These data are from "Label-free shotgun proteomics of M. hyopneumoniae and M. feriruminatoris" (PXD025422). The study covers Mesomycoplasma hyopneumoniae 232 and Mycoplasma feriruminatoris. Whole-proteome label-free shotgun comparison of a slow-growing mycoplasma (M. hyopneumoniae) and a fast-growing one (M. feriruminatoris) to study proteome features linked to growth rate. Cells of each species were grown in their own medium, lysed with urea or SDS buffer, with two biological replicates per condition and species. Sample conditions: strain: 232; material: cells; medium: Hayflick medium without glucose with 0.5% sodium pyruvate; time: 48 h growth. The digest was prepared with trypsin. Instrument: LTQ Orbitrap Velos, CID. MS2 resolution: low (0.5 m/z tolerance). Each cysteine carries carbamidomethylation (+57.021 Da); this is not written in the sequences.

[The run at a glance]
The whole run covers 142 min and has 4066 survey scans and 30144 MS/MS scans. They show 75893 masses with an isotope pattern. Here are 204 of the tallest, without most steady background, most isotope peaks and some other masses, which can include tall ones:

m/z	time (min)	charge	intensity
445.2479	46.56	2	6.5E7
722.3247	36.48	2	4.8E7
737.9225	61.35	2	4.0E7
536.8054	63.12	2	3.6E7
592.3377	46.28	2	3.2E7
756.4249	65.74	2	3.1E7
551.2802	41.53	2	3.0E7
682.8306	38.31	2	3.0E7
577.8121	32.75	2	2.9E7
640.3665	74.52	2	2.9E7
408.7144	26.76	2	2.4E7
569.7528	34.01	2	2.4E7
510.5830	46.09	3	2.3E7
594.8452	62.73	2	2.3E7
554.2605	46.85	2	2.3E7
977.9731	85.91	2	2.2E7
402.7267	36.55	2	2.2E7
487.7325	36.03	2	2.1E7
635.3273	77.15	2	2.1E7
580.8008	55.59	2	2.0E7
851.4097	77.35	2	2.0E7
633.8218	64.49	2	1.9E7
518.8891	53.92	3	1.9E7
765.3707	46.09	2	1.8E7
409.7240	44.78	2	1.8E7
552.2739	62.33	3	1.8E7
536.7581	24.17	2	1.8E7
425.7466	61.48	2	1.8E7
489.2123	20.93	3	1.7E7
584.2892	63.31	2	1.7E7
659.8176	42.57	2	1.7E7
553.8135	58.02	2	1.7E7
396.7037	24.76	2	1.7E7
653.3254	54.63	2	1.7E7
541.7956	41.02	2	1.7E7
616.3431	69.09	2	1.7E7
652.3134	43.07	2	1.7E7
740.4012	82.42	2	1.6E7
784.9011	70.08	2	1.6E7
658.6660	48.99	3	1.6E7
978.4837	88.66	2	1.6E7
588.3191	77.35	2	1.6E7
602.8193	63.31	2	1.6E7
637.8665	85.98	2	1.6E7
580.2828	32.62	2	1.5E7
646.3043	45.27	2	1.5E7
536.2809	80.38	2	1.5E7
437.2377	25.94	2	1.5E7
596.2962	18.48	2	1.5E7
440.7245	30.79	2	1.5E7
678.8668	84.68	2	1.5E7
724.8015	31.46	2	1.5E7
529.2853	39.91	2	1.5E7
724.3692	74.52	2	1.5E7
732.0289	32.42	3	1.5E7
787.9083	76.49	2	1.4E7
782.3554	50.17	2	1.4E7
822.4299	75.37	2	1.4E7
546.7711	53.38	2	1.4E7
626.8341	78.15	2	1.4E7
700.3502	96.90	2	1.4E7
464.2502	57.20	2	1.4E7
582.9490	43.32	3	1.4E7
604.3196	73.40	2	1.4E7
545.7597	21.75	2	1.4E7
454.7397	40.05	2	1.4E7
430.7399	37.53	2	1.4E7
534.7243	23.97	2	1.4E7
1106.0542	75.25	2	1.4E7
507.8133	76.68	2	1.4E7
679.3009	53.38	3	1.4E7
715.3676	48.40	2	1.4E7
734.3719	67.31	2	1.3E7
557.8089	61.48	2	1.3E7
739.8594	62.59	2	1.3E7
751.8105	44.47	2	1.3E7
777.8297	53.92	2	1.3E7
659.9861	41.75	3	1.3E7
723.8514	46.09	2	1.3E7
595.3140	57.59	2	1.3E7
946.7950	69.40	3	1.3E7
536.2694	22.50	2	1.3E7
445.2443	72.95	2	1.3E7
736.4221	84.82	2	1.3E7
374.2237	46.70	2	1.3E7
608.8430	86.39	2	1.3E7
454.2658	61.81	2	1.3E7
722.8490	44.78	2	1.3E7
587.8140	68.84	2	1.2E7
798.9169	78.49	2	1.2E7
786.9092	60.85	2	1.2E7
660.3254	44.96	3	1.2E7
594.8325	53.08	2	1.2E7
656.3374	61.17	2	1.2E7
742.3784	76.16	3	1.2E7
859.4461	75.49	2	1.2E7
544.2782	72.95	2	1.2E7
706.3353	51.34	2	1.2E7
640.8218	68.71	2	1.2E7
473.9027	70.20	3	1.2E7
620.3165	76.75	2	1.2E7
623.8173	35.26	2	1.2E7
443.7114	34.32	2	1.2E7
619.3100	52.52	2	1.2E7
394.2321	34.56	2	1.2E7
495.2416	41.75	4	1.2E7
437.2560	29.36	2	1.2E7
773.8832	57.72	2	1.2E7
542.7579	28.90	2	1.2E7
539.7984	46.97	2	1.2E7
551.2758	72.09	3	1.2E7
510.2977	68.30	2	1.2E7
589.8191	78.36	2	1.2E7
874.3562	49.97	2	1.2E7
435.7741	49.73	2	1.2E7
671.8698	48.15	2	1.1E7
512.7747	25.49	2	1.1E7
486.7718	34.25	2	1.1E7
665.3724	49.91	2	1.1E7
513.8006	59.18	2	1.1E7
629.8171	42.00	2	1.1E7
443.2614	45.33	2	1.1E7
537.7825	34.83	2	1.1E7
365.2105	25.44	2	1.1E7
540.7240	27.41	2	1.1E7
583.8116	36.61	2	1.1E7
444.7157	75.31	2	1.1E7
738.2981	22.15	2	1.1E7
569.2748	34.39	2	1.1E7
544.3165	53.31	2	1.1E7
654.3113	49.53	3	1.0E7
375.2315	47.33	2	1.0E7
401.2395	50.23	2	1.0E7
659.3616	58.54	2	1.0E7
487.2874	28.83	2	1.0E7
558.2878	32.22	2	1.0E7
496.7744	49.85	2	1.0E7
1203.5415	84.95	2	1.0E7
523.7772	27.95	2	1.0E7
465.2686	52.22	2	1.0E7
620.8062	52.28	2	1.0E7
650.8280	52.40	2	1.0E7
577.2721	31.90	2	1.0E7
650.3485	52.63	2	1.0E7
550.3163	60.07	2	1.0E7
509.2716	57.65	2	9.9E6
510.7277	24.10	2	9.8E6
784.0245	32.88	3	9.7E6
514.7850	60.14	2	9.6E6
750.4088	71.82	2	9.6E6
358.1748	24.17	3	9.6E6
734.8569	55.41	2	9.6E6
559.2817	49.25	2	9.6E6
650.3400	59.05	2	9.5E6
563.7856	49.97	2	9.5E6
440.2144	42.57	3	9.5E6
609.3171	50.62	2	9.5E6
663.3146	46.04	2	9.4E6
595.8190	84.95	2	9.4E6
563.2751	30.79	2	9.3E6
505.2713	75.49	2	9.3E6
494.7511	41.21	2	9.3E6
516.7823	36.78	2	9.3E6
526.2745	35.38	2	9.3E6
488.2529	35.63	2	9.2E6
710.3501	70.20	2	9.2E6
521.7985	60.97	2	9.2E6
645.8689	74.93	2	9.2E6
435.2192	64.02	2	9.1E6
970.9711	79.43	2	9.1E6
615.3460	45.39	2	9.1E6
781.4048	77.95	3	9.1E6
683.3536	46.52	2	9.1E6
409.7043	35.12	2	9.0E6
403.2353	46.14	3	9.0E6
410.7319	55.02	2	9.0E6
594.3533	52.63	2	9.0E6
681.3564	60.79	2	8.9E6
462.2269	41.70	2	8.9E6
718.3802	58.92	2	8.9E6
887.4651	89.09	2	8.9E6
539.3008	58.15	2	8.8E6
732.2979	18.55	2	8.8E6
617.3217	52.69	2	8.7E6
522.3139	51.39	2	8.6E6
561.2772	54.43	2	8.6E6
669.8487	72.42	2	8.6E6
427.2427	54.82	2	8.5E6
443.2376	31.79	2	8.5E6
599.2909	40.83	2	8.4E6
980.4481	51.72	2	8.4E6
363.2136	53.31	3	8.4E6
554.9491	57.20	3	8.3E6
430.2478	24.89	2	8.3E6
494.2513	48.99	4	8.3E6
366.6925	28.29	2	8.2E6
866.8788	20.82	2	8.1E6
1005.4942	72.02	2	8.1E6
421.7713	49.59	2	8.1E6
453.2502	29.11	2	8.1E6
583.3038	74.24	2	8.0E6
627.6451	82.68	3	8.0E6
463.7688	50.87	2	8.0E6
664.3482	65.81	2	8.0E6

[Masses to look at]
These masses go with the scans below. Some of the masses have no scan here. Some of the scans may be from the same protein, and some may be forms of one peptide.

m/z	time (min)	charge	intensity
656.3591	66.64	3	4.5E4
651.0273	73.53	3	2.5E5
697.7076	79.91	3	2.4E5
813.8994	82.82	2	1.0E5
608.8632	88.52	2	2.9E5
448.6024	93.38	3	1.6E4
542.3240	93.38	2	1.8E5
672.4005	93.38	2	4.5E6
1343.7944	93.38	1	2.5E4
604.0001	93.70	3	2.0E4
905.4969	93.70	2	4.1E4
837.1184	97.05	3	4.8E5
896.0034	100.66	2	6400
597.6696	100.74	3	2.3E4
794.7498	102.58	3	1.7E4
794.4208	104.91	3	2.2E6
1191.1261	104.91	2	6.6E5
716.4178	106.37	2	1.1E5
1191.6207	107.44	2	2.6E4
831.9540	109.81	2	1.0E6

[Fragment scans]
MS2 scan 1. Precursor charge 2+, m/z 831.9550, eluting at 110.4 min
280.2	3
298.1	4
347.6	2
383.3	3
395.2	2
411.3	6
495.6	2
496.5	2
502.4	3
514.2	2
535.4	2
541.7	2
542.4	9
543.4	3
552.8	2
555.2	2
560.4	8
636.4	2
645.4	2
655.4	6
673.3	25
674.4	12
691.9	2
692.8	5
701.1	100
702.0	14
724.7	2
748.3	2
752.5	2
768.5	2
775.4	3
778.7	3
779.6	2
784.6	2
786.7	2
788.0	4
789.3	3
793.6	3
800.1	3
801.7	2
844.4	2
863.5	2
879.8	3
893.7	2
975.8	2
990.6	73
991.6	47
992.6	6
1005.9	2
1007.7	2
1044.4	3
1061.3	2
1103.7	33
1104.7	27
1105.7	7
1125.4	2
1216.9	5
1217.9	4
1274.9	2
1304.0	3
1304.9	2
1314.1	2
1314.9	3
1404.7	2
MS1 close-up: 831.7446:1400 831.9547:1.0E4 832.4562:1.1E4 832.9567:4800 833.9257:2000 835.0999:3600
Proposed peptide: FDPSILPDYIIELK (confidence 0.99)
Protein: Phosphotriesterase-related protein (mhp389, Q600R5, Mesomycoplasma hyopneumoniae)
Peak identities: y12 2+ (701.1) | y8 (990.6) | y8 isotope (991.6) | y9 (1103.7) | y9 isotope (1104.7) | b6 (673.3) | b6 isotope (674.4) | b5-H2O (542.4) | b5 (560.4) | b6-H2O (655.4) | y10 (1216.9) | y10 isotope (1217.9) | y11 (1304.0) | b5-H2O isotope (543.4) | y6 (778.7) | y4 (502.4) | y11 isotope (1304.9) | b11 (1274.9)

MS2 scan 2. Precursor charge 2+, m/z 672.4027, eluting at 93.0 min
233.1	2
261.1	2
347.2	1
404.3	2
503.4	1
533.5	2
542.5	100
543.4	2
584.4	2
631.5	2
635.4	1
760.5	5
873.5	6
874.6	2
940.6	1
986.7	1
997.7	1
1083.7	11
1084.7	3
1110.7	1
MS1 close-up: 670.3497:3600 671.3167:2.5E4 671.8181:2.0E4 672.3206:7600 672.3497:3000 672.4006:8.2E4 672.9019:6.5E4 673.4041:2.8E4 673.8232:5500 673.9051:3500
Proposed peptide: FIPLLEQVGISK (confidence 0.99)
Protein: Phosphotriesterase-related protein (mhp389, Q600R5, Mesomycoplasma hyopneumoniae)
Peak identities: y10 2+ (542.5) | y10 (1083.7) | y8 (873.5) | y7 (760.5) | y10 isotope (1084.7) | b5 (584.4) | y8 isotope (874.6) | y4 (404.3) | b10 (1110.7) | b8 (940.6) | b9 (997.7) | y5 (503.4)

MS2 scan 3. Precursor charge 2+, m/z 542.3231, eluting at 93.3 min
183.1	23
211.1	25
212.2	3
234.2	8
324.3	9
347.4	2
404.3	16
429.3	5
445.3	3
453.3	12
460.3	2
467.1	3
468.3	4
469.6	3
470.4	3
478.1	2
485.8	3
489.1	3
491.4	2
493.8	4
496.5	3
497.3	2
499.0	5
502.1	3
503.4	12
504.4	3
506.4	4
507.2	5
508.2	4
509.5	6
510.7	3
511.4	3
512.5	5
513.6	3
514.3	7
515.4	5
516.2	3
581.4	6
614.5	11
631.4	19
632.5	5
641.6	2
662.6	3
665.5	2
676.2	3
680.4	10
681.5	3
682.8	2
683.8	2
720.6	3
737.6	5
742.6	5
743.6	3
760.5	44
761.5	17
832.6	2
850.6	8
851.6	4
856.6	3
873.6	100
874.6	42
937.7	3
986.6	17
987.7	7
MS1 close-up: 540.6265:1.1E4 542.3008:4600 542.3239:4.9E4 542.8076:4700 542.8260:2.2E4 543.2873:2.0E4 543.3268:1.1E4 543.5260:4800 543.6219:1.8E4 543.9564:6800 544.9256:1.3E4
Against scan 2, the neutral mass is about 260.16 Da lighter. The two peak together, so the shorter may have broken off the longer in the ion source. The peaks in common include that scan's y4, y5, y7 and y8. Moved by the same mass: scan 2's b5 to 324.3 (b3 here), b8 to 680.4 (b6 here), b9 to 737.6 (b7 here), b10 to 850.6 (b8 here).
Proposed peptide: PLLEQVGISK (confidence 0.99)
Protein: Phosphotriesterase-related protein (mhp389, Q600R5, Mesomycoplasma hyopneumoniae)
Peak identities: y8 (873.6) | y7 (760.5) | y8 isotope (874.6) | b2 (211.1) | a2 (183.1) | y6 (631.4) | y7 isotope (761.5) | y9 (986.6) | y4 (404.3) | b4 (453.3) | y5 (503.4) | b6 (680.4) | b3 (324.3) | y2 (234.2) | b8 (850.6) | y9 isotope (987.7) | b5 (581.4) | b7 (737.6) | y6 isotope (632.5) | y7-H2O (742.6) | b8 isotope (851.6) | y8-NH3 (856.6) | y5 isotope (504.4) | y7-H2O isotope (743.6) | b9 (937.7) | b6 isotope (681.5) | y3 (347.4) | b8-H2O (832.6)

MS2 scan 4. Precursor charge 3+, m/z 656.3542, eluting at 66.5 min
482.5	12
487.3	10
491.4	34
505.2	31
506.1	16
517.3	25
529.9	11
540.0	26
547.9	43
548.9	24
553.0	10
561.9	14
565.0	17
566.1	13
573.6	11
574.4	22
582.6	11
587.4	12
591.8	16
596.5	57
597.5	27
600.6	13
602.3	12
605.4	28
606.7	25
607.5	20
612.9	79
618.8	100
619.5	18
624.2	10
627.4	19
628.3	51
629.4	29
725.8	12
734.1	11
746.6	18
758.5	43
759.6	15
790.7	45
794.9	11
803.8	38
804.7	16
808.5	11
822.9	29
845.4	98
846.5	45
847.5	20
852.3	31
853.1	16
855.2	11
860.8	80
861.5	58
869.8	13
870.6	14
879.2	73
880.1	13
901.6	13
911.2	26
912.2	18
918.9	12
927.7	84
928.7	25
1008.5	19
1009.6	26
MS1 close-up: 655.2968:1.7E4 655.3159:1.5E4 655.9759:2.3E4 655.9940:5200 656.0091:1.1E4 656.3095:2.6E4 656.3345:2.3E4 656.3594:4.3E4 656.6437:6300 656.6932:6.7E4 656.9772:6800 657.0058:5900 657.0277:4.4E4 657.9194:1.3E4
Proposed peptide: IPLVM(+15.99)HGTSGLSIQEIQK (confidence 0.90)
Protein: Fructose-bisphosphate aldolase (mhp589, Q5ZZW8, Mesomycoplasma hyopneumoniae)
Peak identities: y17 3+ (618.8) | y7 (845.4) | y17 2+ (927.7) | y16 2+ (879.2) | b15 2+ (790.7) | y7 isotope (846.5) | y6 (758.5) | b10 2+ (505.2) | b12 2+ (605.4) | b10 (1009.6) | b17 2+ (911.2) | y4 (517.3) | y6 isotope (759.6) | b11 2+ (561.9) | y11 2+ (602.3) | b14 2+ (725.8)

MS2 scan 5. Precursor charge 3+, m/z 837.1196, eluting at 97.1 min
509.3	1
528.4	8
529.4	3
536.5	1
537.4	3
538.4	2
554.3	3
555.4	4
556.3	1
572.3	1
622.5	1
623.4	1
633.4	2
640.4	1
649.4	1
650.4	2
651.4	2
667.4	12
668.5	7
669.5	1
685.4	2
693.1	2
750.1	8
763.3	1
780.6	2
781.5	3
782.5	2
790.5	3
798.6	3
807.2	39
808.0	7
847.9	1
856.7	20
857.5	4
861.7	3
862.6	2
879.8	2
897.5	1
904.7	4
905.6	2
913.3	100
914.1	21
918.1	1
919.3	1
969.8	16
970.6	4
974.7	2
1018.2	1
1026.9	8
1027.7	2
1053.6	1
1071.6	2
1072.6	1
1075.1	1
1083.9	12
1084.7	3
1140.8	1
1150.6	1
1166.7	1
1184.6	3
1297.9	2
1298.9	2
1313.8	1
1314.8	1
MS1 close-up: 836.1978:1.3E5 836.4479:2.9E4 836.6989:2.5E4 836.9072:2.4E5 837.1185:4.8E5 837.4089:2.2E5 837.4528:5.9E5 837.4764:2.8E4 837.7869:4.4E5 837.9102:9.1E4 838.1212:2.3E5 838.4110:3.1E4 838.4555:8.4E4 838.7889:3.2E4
Proposed peptide: ETINNILVNNPAEILAFDQPRK (confidence 0.99)
Protein: Phosphotriesterase-related protein (mhp389, Q600R5, Mesomycoplasma hyopneumoniae)
Peak identities: y16 2+ (913.3) | y14 2+ (807.2) | y15 2+ (856.7) | y17 2+ (969.8) | b6-H2O (667.4) | y19 2+ (1083.9) | y4 (528.4) | y18 2+ (1026.9) | y13 2+ (750.1) | b5-NH3 (555.4) | y7 (861.7) | b5-H2O (554.3) | y4 isotope (529.4) | y6 (790.5) | b7-NH3 (781.5) | y12 2+ (693.1) | b7-H2O (780.6) | y7 isotope (862.6) | b7-NH3 isotope (782.5) | b5-NH3 isotope (556.3)

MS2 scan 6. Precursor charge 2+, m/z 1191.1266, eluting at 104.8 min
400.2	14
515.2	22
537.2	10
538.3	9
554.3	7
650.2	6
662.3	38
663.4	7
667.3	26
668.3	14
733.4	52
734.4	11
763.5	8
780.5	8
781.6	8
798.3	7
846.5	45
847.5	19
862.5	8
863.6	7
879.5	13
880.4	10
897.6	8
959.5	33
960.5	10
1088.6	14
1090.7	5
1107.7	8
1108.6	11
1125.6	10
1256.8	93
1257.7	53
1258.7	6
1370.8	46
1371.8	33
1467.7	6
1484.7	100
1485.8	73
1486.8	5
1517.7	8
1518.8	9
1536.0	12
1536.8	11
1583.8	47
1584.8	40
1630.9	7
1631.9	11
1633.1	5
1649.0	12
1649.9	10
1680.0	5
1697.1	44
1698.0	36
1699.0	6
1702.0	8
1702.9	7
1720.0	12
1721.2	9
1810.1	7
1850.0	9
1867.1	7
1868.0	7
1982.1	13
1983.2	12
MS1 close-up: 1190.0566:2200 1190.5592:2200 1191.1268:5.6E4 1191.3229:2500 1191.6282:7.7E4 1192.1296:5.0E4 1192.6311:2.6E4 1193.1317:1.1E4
Against scan 5, this peptide measures about 128.10 Da lighter. Moved by the same mass: that scan's y4 to 400.2 (y3 here), y6 to 662.3 (y5 here), y7 to 733.4 (y6 here).
Proposed peptide: ETINNILVNNPAEILAFDQPR (confidence 0.99)
Protein: Phosphotriesterase-related protein (mhp389, Q600R5, Mesomycoplasma hyopneumoniae)
Peak identities: y13 (1484.7) | y11 (1256.8) | y13 isotope (1485.8) | y11 isotope (1257.7) | y6 (733.4) | y14 (1583.8) | y12 (1370.8) | y7 (846.5) | y15 (1697.1) | y14 isotope (1584.8) | y5 (662.3) | y15 isotope (1698.0) | y8 (959.5) | y12 isotope (1371.8) | b6-H2O (667.3) | y4 (515.2) | y7 isotope (847.5) | y3 (400.2) | y9 (1088.6) | b8-H2O (879.5) | b18 (1982.1) | b14 (1536.0) | b18 isotope (1983.2) | b15 (1649.0) | b16 (1720.0) | y6 isotope (734.4) | b15-NH3 (1631.9) | b14 isotope (1536.8) | b10-NH3 (1108.6) | b15 isotope (1649.9) | b10 (1125.6) | y8 isotope (960.5) | b16 isotope (1721.2) | b14-NH3 (1518.8) | b17-NH3 (1850.0) | b8 (897.6) | b10-H2O (1107.7) | b7-NH3 (781.6) | b7-H2O (780.5) | b16-H2O (1702.0) | b14-H2O (1517.7) | y5 isotope (663.4) | b15-H2O (1630.9) | b17 isotope (1868.0) | b17 (1867.1) | b5-H2O (554.3) | b7 (798.3) | y16 (1810.1) | y13-NH3 (1467.7) | b15-NH3 isotope (1633.1) | y15-NH3 (1680.0)

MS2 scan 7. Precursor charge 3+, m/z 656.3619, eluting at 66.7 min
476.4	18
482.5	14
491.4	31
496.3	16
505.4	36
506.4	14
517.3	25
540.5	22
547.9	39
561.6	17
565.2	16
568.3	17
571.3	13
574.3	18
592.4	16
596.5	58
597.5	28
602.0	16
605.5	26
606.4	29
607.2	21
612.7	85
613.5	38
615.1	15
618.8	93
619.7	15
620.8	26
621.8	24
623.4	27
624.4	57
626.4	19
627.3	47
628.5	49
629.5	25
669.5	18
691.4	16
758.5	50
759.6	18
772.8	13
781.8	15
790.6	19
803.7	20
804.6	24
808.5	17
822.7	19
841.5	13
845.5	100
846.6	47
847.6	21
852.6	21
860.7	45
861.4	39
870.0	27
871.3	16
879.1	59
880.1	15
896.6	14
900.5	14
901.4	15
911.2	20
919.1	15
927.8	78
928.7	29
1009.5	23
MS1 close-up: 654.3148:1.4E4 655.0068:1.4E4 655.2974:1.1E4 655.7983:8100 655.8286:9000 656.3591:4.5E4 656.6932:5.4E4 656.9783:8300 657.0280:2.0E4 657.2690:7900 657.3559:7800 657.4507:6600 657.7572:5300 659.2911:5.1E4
The same precursor as scan 4 and at about the same time. Recurring here: scan 4's b15 2+, b17 2+, y4, y6, y7, y16 2+, y17 2+ and y17 3+.
Proposed peptide: IPLVM(+15.99)HGTSGLSIQEIQK (confidence 0.99)
Protein: Fructose-bisphosphate aldolase (mhp589, Q5ZZW8, Mesomycoplasma hyopneumoniae)
Peak identities: y7 (845.5) | y17 3+ (618.8) | y17 2+ (927.8) | y16 2+ (879.1) | y6 (758.5) | y7 isotope (846.6) | b10 2+ (505.4) | b12 2+ (605.5) | y4 (517.3) | b10 (1009.5) | b17 2+ (911.2) | b15 2+ (790.6) | y15 2+ (822.7) | y6 isotope (759.6)

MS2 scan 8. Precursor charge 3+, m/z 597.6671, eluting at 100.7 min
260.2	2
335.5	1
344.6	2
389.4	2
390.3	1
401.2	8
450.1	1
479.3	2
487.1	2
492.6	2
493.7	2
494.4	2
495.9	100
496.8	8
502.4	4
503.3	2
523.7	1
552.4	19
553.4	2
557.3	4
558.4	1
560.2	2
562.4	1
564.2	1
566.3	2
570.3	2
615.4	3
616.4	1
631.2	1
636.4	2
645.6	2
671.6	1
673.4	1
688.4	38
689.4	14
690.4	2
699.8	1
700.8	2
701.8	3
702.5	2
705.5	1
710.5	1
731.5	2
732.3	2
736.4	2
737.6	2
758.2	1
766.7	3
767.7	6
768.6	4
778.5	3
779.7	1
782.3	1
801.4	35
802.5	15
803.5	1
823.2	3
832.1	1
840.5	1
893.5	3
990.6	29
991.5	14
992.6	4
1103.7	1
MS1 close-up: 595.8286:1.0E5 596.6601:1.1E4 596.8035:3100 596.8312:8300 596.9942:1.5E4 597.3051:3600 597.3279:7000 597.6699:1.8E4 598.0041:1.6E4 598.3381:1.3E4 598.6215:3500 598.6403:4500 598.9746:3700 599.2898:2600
Against scan 1, this peptide measures about 128.08 Da heavier. Shared peaks include scan 1's y4, y6 and y8. Moved by the same mass: that scan's b5 to 688.4 (b6 here), b6 to 801.4 (b7 here).
Proposed peptide: KFDPSILPDYIIELK (confidence 0.99)
Protein: Phosphotriesterase-related protein (mhp389, Q600R5, Mesomycoplasma hyopneumoniae)
Peak identities: y8 2+ (495.9) | b6 (688.4) | b7 (801.4) | y8 (990.6) | y9 2+ (552.4) | b7 isotope (802.5) | b6 isotope (689.4) | y8 isotope (991.5) | b7 2+ (401.2) | b5-H2O (557.3) | y4 (502.4) | y7 (893.5) | b12 2+ (701.8) | y5 (615.4) | y6 (778.5) | y2 (260.2) | y3 (389.4) | b11 2+ (645.6) | y4 isotope (503.3) | b5-H2O isotope (558.4) | y5 isotope (616.4)

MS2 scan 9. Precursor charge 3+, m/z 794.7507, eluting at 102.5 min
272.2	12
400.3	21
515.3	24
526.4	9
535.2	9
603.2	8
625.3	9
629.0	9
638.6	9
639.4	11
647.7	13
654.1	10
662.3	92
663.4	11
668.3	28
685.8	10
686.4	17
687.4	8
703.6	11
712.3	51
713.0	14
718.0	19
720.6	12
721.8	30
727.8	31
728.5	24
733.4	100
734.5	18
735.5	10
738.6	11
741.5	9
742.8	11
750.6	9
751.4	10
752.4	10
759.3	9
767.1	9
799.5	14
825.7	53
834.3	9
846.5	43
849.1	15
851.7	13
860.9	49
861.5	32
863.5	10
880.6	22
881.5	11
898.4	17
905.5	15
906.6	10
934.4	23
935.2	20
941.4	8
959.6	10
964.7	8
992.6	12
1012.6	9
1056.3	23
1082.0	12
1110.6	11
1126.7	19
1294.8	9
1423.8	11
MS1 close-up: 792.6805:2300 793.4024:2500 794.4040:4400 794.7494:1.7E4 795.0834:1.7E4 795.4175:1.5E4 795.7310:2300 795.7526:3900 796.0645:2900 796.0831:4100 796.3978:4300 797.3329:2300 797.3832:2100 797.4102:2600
Relative to scan 6, the neutral mass is about 0.99 Da heavier. Shared peaks include that scan's y3, y4, y5, y6, y7 and y8.
Proposed peptide: ETIN(+0.98)NILVNNPAEILAFDQPR (confidence 0.55) or ETINN(+0.98)ILVNNPAEILAFDQPR (confidence 0.40)
Same sequence; the site is what is uncertain.
Protein: Phosphotriesterase-related protein (mhp389, Q600R5, Mesomycoplasma hyopneumoniae)
Peak identities (best match): y6 (733.4) | y5 (662.3) | b15 2+ (825.7) | b13 2+ (712.3) | b16 2+ (860.9) | y7 (846.5) | b6-H2O (668.3) | y4 (515.3) | b19 2+ (1056.3) | b8-H2O (880.6) | y3 (400.3) | b10 (1126.7) | y6 isotope (734.5) | b6 (686.4) | y16 2+ (905.5) | y15 2+ (849.1) | b7 (799.5) | y2 (272.2) | y5 isotope (663.4) | b13 (1423.8) | b13-H2O 2+ (703.6) | y8 (959.6) | y12 2+ (685.8) | b9 (1012.6) | y11 2+ (629.0) | b12 (1294.8) | b6 isotope (687.4)

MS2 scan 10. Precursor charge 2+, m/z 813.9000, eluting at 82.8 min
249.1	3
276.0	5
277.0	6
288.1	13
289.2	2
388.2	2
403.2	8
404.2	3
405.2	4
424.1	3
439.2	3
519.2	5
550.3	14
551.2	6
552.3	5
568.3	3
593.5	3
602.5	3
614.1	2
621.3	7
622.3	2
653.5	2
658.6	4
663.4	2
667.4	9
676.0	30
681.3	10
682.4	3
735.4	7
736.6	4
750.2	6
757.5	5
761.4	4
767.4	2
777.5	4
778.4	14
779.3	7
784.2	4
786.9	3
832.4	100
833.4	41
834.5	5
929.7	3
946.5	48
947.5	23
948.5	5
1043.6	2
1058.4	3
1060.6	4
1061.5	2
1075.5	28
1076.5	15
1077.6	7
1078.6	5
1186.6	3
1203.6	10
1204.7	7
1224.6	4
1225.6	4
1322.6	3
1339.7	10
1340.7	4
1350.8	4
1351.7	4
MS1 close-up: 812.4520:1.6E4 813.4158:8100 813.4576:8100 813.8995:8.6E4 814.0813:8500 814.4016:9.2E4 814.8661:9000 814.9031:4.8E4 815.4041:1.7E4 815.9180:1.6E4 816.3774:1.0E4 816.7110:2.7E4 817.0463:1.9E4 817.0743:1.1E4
Proposed peptide: LYFQENPNAFDIR (confidence 0.99)
Protein: Fructose-bisphosphate aldolase (mhp589, Q5ZZW8, Mesomycoplasma hyopneumoniae)
Peak identities: y7 (832.4) | y8 (946.5) | y7 isotope (833.4) | y11 2+ (676.0) | y9 (1075.5) | y8 isotope (947.5) | y9 isotope (1076.5) | y4 (550.3) | b6-NH3 (778.4) | y2 (288.1) | b5 (681.3) | y10 (1203.6) | b11 (1339.7) | y3 (403.2) | y5 (621.3) | y6 (735.4) | y10 isotope (1204.7) | b6-NH3 isotope (779.3) | y4 isotope (551.2) | b2 (277.0) | b4 (552.3) | y12 2+ (757.5) | b10 (1224.6) | b10 isotope (1225.6) | b11 isotope (1340.7) | y9-NH3 (1058.4) | y10-NH3 (1186.6) | b11-NH3 (1322.6) | b5 isotope (682.4) | b3 (424.1) | y3 isotope (404.2) | y5 isotope (622.3) | b5-H2O (663.4)

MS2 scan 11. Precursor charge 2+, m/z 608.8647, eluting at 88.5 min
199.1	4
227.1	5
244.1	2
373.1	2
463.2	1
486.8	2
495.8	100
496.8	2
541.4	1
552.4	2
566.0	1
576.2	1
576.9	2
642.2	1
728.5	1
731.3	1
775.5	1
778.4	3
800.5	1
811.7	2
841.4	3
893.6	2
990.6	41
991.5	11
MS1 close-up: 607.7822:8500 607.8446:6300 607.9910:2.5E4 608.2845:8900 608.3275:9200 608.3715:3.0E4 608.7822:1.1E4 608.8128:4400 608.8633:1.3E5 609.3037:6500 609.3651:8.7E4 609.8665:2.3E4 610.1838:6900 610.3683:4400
Relative to scan 1, this peptide measures about 446.18 Da lighter. Recurring here: scan 1's y6 and y8. Shifted by that mass: scan 1's b6 to 227.1 (b2 here).
Proposed peptide: ILPDYIIELK (confidence 0.85) or another sequence or form (confidence 0.15)
Protein: Phosphotriesterase-related protein (mhp389, Q600R5, Mesomycoplasma hyopneumoniae)
Peak identities: y8 2+ (495.8) | y8 (990.6) | y8 isotope (991.5) | b2 (227.1) | a2 (199.1) | y6 (778.4) | y8-H2O 2+ (486.8) | y9 2+ (552.4)

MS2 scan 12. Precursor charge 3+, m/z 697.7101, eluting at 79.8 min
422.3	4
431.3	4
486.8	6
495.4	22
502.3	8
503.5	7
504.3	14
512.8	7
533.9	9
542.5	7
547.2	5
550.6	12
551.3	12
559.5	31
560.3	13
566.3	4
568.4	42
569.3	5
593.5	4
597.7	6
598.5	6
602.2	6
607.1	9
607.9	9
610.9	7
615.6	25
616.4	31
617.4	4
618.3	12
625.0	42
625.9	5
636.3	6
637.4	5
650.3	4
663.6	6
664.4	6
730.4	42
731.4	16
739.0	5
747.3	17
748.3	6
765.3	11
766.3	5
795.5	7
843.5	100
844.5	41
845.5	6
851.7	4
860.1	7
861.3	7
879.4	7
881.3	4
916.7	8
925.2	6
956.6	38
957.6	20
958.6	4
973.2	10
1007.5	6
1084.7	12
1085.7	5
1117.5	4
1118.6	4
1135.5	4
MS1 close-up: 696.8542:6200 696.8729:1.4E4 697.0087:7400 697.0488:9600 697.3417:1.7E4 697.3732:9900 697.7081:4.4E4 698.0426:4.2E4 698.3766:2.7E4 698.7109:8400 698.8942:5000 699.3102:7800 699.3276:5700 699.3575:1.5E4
Proposed peptide: EIGHQAENQQILDLEIIK (confidence 0.99)
Protein: Fructose-bisphosphate aldolase (mhp589, Q5ZZW8, Mesomycoplasma hyopneumoniae)
Peak identities: y7 (843.5) | y6 (730.4) | b10 2+ (568.4) | b11 2+ (625.0) | y7 isotope (844.5) | y8 (956.6) | b10-H2O 2+ (559.5) | y5 or b11-H2O 2+ (615.6) | b9-H2O 2+ (495.4) | y8 isotope (957.6) | b7-H2O (747.3) | y6 isotope (731.4) | b9 2+ (504.3) | b6-H2O (618.3) | y9 (1084.7) | b7 (765.3) | b17 2+ (973.2) | y10 2+ (607.1) | y9-H2O 2+ (533.9) | y4 (502.3) | b15 2+ (860.1) | b14 2+ (795.5) | b8 (879.4) | y16 2+ (925.2) | b6 (636.3) | b9 (1007.5) | y9 isotope (1085.7) | b13 2+ (739.0) | b7 isotope (766.3) | b10 (1135.5)

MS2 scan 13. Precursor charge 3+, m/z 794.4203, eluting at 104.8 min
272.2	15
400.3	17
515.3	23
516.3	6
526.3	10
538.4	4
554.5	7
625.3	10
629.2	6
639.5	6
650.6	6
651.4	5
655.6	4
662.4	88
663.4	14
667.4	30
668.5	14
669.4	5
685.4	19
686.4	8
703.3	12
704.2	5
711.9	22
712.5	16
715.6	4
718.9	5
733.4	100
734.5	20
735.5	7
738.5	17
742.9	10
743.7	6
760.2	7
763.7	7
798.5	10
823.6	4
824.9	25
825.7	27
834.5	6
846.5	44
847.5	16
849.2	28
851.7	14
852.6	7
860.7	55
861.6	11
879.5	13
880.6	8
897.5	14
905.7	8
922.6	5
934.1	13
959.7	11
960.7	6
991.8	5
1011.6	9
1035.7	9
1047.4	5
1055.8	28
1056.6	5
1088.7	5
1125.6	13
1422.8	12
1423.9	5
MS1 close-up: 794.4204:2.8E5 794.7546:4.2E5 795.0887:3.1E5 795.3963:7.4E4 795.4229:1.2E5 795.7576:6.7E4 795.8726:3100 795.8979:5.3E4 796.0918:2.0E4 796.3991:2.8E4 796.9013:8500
The same neutral mass as scan 6, in a different charge state and at about the same time. Shared peaks include that scan's b10, y3, y4, y5, y6, y7, y8 and y9.
Proposed peptide: ETINNILVNNPAEILAFDQPR (confidence 0.99)
Protein: Phosphotriesterase-related protein (mhp389, Q600R5, Mesomycoplasma hyopneumoniae)
Peak identities: y6 (733.4) | y5 (662.4) | b16 2+ (860.7) | y7 (846.5) | b6-H2O (667.4) | y15 2+ (849.2) | b19 2+ (1055.8) | b15 2+ (824.9) | y4 (515.3) | b13 2+ (711.9) | y6 isotope (734.5) | b6 (685.4) | y3 (400.3) | y7 isotope (847.5) | y2 (272.2) | b6-H2O isotope (668.5) | b8 (897.5) | b16-H2O 2+ (851.7) | y5 isotope (663.4) | b8-H2O (879.5) | b10 (1125.6) | b17 2+ (934.1) | b13 (1422.8) | y8 (959.7) | b7 (798.5) | y13 2+ (742.9) | b9 (1011.6) | y16 2+ (905.7) | b6 isotope (686.4) | y11 2+ (629.2) | y4 isotope (516.3) | y8 isotope (960.7) | b18 2+ (991.8) | b13 isotope (1423.9) | y9 (1088.7)

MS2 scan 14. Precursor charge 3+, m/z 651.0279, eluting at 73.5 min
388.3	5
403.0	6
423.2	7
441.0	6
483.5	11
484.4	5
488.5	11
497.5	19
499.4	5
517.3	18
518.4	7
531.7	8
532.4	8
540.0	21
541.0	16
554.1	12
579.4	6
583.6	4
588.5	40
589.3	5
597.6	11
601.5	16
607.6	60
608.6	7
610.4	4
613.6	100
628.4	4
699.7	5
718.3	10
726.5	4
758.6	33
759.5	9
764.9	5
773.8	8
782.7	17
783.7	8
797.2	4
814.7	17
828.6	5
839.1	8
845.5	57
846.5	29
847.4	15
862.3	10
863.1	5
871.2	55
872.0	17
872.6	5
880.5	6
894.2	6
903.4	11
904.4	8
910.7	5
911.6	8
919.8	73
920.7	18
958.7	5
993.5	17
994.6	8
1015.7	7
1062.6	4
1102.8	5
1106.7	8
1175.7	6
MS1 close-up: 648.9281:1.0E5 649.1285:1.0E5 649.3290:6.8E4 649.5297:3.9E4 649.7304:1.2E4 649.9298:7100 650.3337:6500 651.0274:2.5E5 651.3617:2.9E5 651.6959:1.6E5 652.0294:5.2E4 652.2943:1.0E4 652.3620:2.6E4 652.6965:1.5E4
Compared with scan 4, this peptide measures about 15.98 Da lighter. Shared peaks include that scan's y4, y6 and y7. Shifted by that mass, divided by the ion's charge: scan 4's b10 to 993.5, b10 2+ to 497.5, b11 2+ to 554.1, b12 2+ to 597.6, b14 2+ to 718.3.
Proposed peptide: IPLVMHGTSGLSIQEIQK (confidence 0.99)
Protein: Fructose-bisphosphate aldolase (mhp589, Q5ZZW8, Mesomycoplasma hyopneumoniae)
Peak identities: y17 3+ (613.6) | y17 2+ (919.8) | y7 (845.5) | y16 2+ (871.2) | b12-H2O 2+ (588.5) | y6 (758.6) | y7 isotope (846.5) | b10 2+ (497.5) | y4 (517.3) | y15 2+ (814.7) | b15 2+ (782.7) | b10 (993.5) | b11 2+ (554.1) | b10-H2O 2+ (488.5) | b17 2+ (903.4) | b12 2+ (597.6) | b14 2+ (718.3) | y6 isotope (759.5) | b11 (1106.7) | b10 isotope (994.6) | b16 2+ (839.1) | y9 (1015.7) | y4 isotope (518.4) | y3 (388.3) | y14 2+ (764.9) | y10 (1102.8) | y8 (958.7) | y5-NH3 (628.4)

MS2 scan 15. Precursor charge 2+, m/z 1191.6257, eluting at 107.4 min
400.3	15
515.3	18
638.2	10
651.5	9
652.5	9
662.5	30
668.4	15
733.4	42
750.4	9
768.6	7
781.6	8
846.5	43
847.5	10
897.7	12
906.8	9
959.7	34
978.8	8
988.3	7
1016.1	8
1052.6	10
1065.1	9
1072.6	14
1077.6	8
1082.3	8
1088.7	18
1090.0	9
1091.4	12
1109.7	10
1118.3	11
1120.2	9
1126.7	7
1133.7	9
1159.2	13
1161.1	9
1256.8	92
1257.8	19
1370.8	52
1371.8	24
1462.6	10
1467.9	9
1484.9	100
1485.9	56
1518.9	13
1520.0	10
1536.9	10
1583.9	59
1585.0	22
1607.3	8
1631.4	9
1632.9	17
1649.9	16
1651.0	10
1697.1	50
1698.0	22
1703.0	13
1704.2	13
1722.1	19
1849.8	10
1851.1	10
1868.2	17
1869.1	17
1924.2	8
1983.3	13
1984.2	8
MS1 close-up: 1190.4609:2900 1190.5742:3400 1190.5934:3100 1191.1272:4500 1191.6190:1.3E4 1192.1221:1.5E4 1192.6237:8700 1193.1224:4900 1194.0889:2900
Proposed peptide: ETIN(+0.98)NILVNNPAEILAFDQPR (confidence 0.45) or ETINNILVN(+0.98)NPAEILAFDQPR (confidence 0.15) or ETINNILVNN(+0.98)PAEILAFDQPR (confidence 0.15) or ETINN(+0.98)ILVNNPAEILAFDQPR (confidence 0.15)
Same sequence; the site is what is uncertain.
Protein: Phosphotriesterase-related protein (mhp389, Q600R5, Mesomycoplasma hyopneumoniae)
Peak identities (best match): y13 (1484.9) | y11 (1256.8) | y14 (1583.9) | y13 isotope (1485.9) | y12 (1370.8) | y15 (1697.1) | y7 (846.5) | y6 (733.4) | y8 (959.7) | y5 (662.5) | y12 isotope (1371.8) | y14 isotope (1585.0) | y15 isotope (1698.0) | y11 isotope (1257.8) | y4 (515.3) | y9 (1088.7) | b17 isotope (1869.1) | b17 (1868.2) | b15-NH3 (1632.9) | b15 (1649.9) | y3 (400.3) | b6-H2O (668.4) | b18 (1983.3) | b14-H2O (1518.9) | b16-H2O (1703.0) | b16-H2O isotope (1704.2) | y20-H2O 2+ (1118.3) | b17-NH3 (1851.1) | b15 isotope (1651.0) | y7 isotope (847.5) | b14-H2O isotope (1520.0) | b10-NH3 (1109.7) | b14 (1536.9) | b7-H2O (781.6) | b18 isotope (1984.2) | y17 (1924.2) | b10 (1126.7)

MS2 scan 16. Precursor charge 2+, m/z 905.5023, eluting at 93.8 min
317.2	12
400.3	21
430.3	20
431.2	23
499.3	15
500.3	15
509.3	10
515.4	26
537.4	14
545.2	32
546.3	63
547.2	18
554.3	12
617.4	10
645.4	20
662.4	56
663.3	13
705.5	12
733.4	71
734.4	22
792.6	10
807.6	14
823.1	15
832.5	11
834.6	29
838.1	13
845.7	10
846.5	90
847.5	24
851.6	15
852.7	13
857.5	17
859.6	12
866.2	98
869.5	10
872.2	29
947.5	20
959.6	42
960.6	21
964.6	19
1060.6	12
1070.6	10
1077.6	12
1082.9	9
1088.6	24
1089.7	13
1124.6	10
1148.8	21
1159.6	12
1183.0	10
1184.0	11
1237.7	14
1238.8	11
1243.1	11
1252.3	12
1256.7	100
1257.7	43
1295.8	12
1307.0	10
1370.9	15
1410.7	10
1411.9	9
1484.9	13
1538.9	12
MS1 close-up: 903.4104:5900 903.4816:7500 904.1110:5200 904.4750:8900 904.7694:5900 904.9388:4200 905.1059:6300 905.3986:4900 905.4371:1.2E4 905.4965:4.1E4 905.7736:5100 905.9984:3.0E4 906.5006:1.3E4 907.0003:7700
Compared with scan 6, the neutral mass is about 571.25 Da lighter. The peaks in common include scan 6's y5, y6, y7, y8, y9, y11, y12 and y13. Moved by the same mass: that scan's b10 to 554.3 (b5 here), b14 to 964.6 (b9 here), b15 to 1077.6 (b10 here), b16 to 1148.8 (b11 here), b17 to 1295.8 (b12 here).
Proposed peptide: ILVNNPAEILAFDQPR (confidence 0.90)
Protein: Phosphotriesterase-related protein (mhp389, Q600R5, Mesomycoplasma hyopneumoniae)
Peak identities: y11 (1256.7) | y7 (846.5) | y6 (733.4) | y5 (662.4) | y11 isotope (1257.7) | y8 (959.6) | y9 2+ (545.2) | b8-NH3 (834.6) | y4 (515.4) | y9 (1088.6) | y7 isotope (847.5) | y6 isotope (734.4) | y3 (400.3) | y8 isotope (960.6) | b11 (1148.8) | y5-NH3 (645.4) | b9-NH3 (947.5) | b9 (964.6) | b8 (851.6) | y12 (1370.9) | b5-NH3 (537.4) | y13 (1484.9) | y9 isotope (1089.7) | y5 isotope (663.3) | b10-NH3 (1060.6) | b10 (1077.6) | b5 (554.3) | y10 (1159.6) | b7-NH3 (705.5) | b12 (1295.8) | b14 (1538.9) | b13 (1410.7) | y14 2+ (792.6) | y9-H2O (1070.6) | b13 isotope (1411.9)

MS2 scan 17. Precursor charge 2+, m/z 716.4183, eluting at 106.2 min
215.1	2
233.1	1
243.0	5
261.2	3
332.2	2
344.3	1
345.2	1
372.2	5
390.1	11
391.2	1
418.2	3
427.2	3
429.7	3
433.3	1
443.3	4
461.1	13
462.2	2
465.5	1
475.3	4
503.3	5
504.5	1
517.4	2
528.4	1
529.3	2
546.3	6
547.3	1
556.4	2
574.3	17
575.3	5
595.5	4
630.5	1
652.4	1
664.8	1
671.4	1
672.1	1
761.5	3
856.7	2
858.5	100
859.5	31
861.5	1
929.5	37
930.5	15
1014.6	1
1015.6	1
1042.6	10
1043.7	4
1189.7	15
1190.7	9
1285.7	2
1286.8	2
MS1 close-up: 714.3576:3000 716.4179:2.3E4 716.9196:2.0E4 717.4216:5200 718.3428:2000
Proposed peptide: IEFLAPMIVSAIK (confidence 0.99)
Protein: Fructose-bisphosphate aldolase (mhp589, Q5ZZW8, Mesomycoplasma hyopneumoniae)
Peak identities: y8 (858.5) | y9 (929.5) | y8 isotope (859.5) | b5 (574.3) | y9 isotope (930.5) | y11 (1189.7) | b3 (390.1) | y10 (1042.6) | y11 isotope (1190.7) | a5 (546.3) | b3-H2O (372.2) | b5 isotope (575.3) | b4 (503.3) | y11 2+ (595.5) | a4 (475.3) | y10 isotope (1043.7) | y4 (418.2) | y8 2+ (429.7) | y7 (761.5) | a2 (215.1) | b12 (1285.7) | b12 isotope (1286.8) | b9 (1014.6) | b3 isotope (391.2) | b4 isotope (504.5) | b6 (671.4)

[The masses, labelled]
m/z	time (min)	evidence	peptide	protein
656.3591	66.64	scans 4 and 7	IPLVM(+15.99)HGTSGLSIQEIQK	mhp589
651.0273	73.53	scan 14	IPLVMHGTSGLSIQEIQK	mhp589
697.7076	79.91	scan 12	EIGHQAENQQILDLEIIK	mhp589
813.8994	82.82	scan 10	LYFQENPNAFDIR	mhp589
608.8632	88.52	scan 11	ILPDYIIELK	mhp389
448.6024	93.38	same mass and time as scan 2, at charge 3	FIPLLEQVGISK	mhp389
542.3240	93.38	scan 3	PLLEQVGISK	mhp389
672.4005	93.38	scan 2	FIPLLEQVGISK	mhp389
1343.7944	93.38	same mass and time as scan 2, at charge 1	FIPLLEQVGISK	mhp389
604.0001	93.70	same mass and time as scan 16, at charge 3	ILVNNPAEILAFDQPR	mhp389
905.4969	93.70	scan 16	ILVNNPAEILAFDQPR	mhp389
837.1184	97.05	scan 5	ETINNILVNNPAEILAFDQPRK	mhp389
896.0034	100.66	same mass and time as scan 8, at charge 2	KFDPSILPDYIIELK	mhp389
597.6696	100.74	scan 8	KFDPSILPDYIIELK	mhp389
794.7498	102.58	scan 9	ETIN(+0.98)NILVNNPAEILAFDQPR (site uncertain)	mhp389
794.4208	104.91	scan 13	ETINNILVNNPAEILAFDQPR	mhp389
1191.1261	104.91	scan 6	ETINNILVNNPAEILAFDQPR	mhp389
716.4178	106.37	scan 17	IEFLAPMIVSAIK	mhp589
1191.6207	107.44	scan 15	ETIN(+0.98)NILVNNPAEILAFDQPR (site uncertain)	mhp389
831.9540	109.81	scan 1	FDPSILPDYIIELK	mhp389

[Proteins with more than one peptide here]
- Scans 1, 2, 3, 5, 6, 8, 9, 11, 13, 15 and 16: 8 peptides of Phosphotriesterase-related protein (mhp389, Q600R5, Mesomycoplasma hyopneumoniae). These scans cover residues 298-345 of its 350 residues.
- Scans 4, 7, 10, 12, 14 and 17: 4 peptides of Fructose-bisphosphate aldolase (mhp589, Q5ZZW8, Mesomycoplasma hyopneumoniae). These scans cover residues 59-71, 142-159, 201-218 and 243-255 of its 276 residues.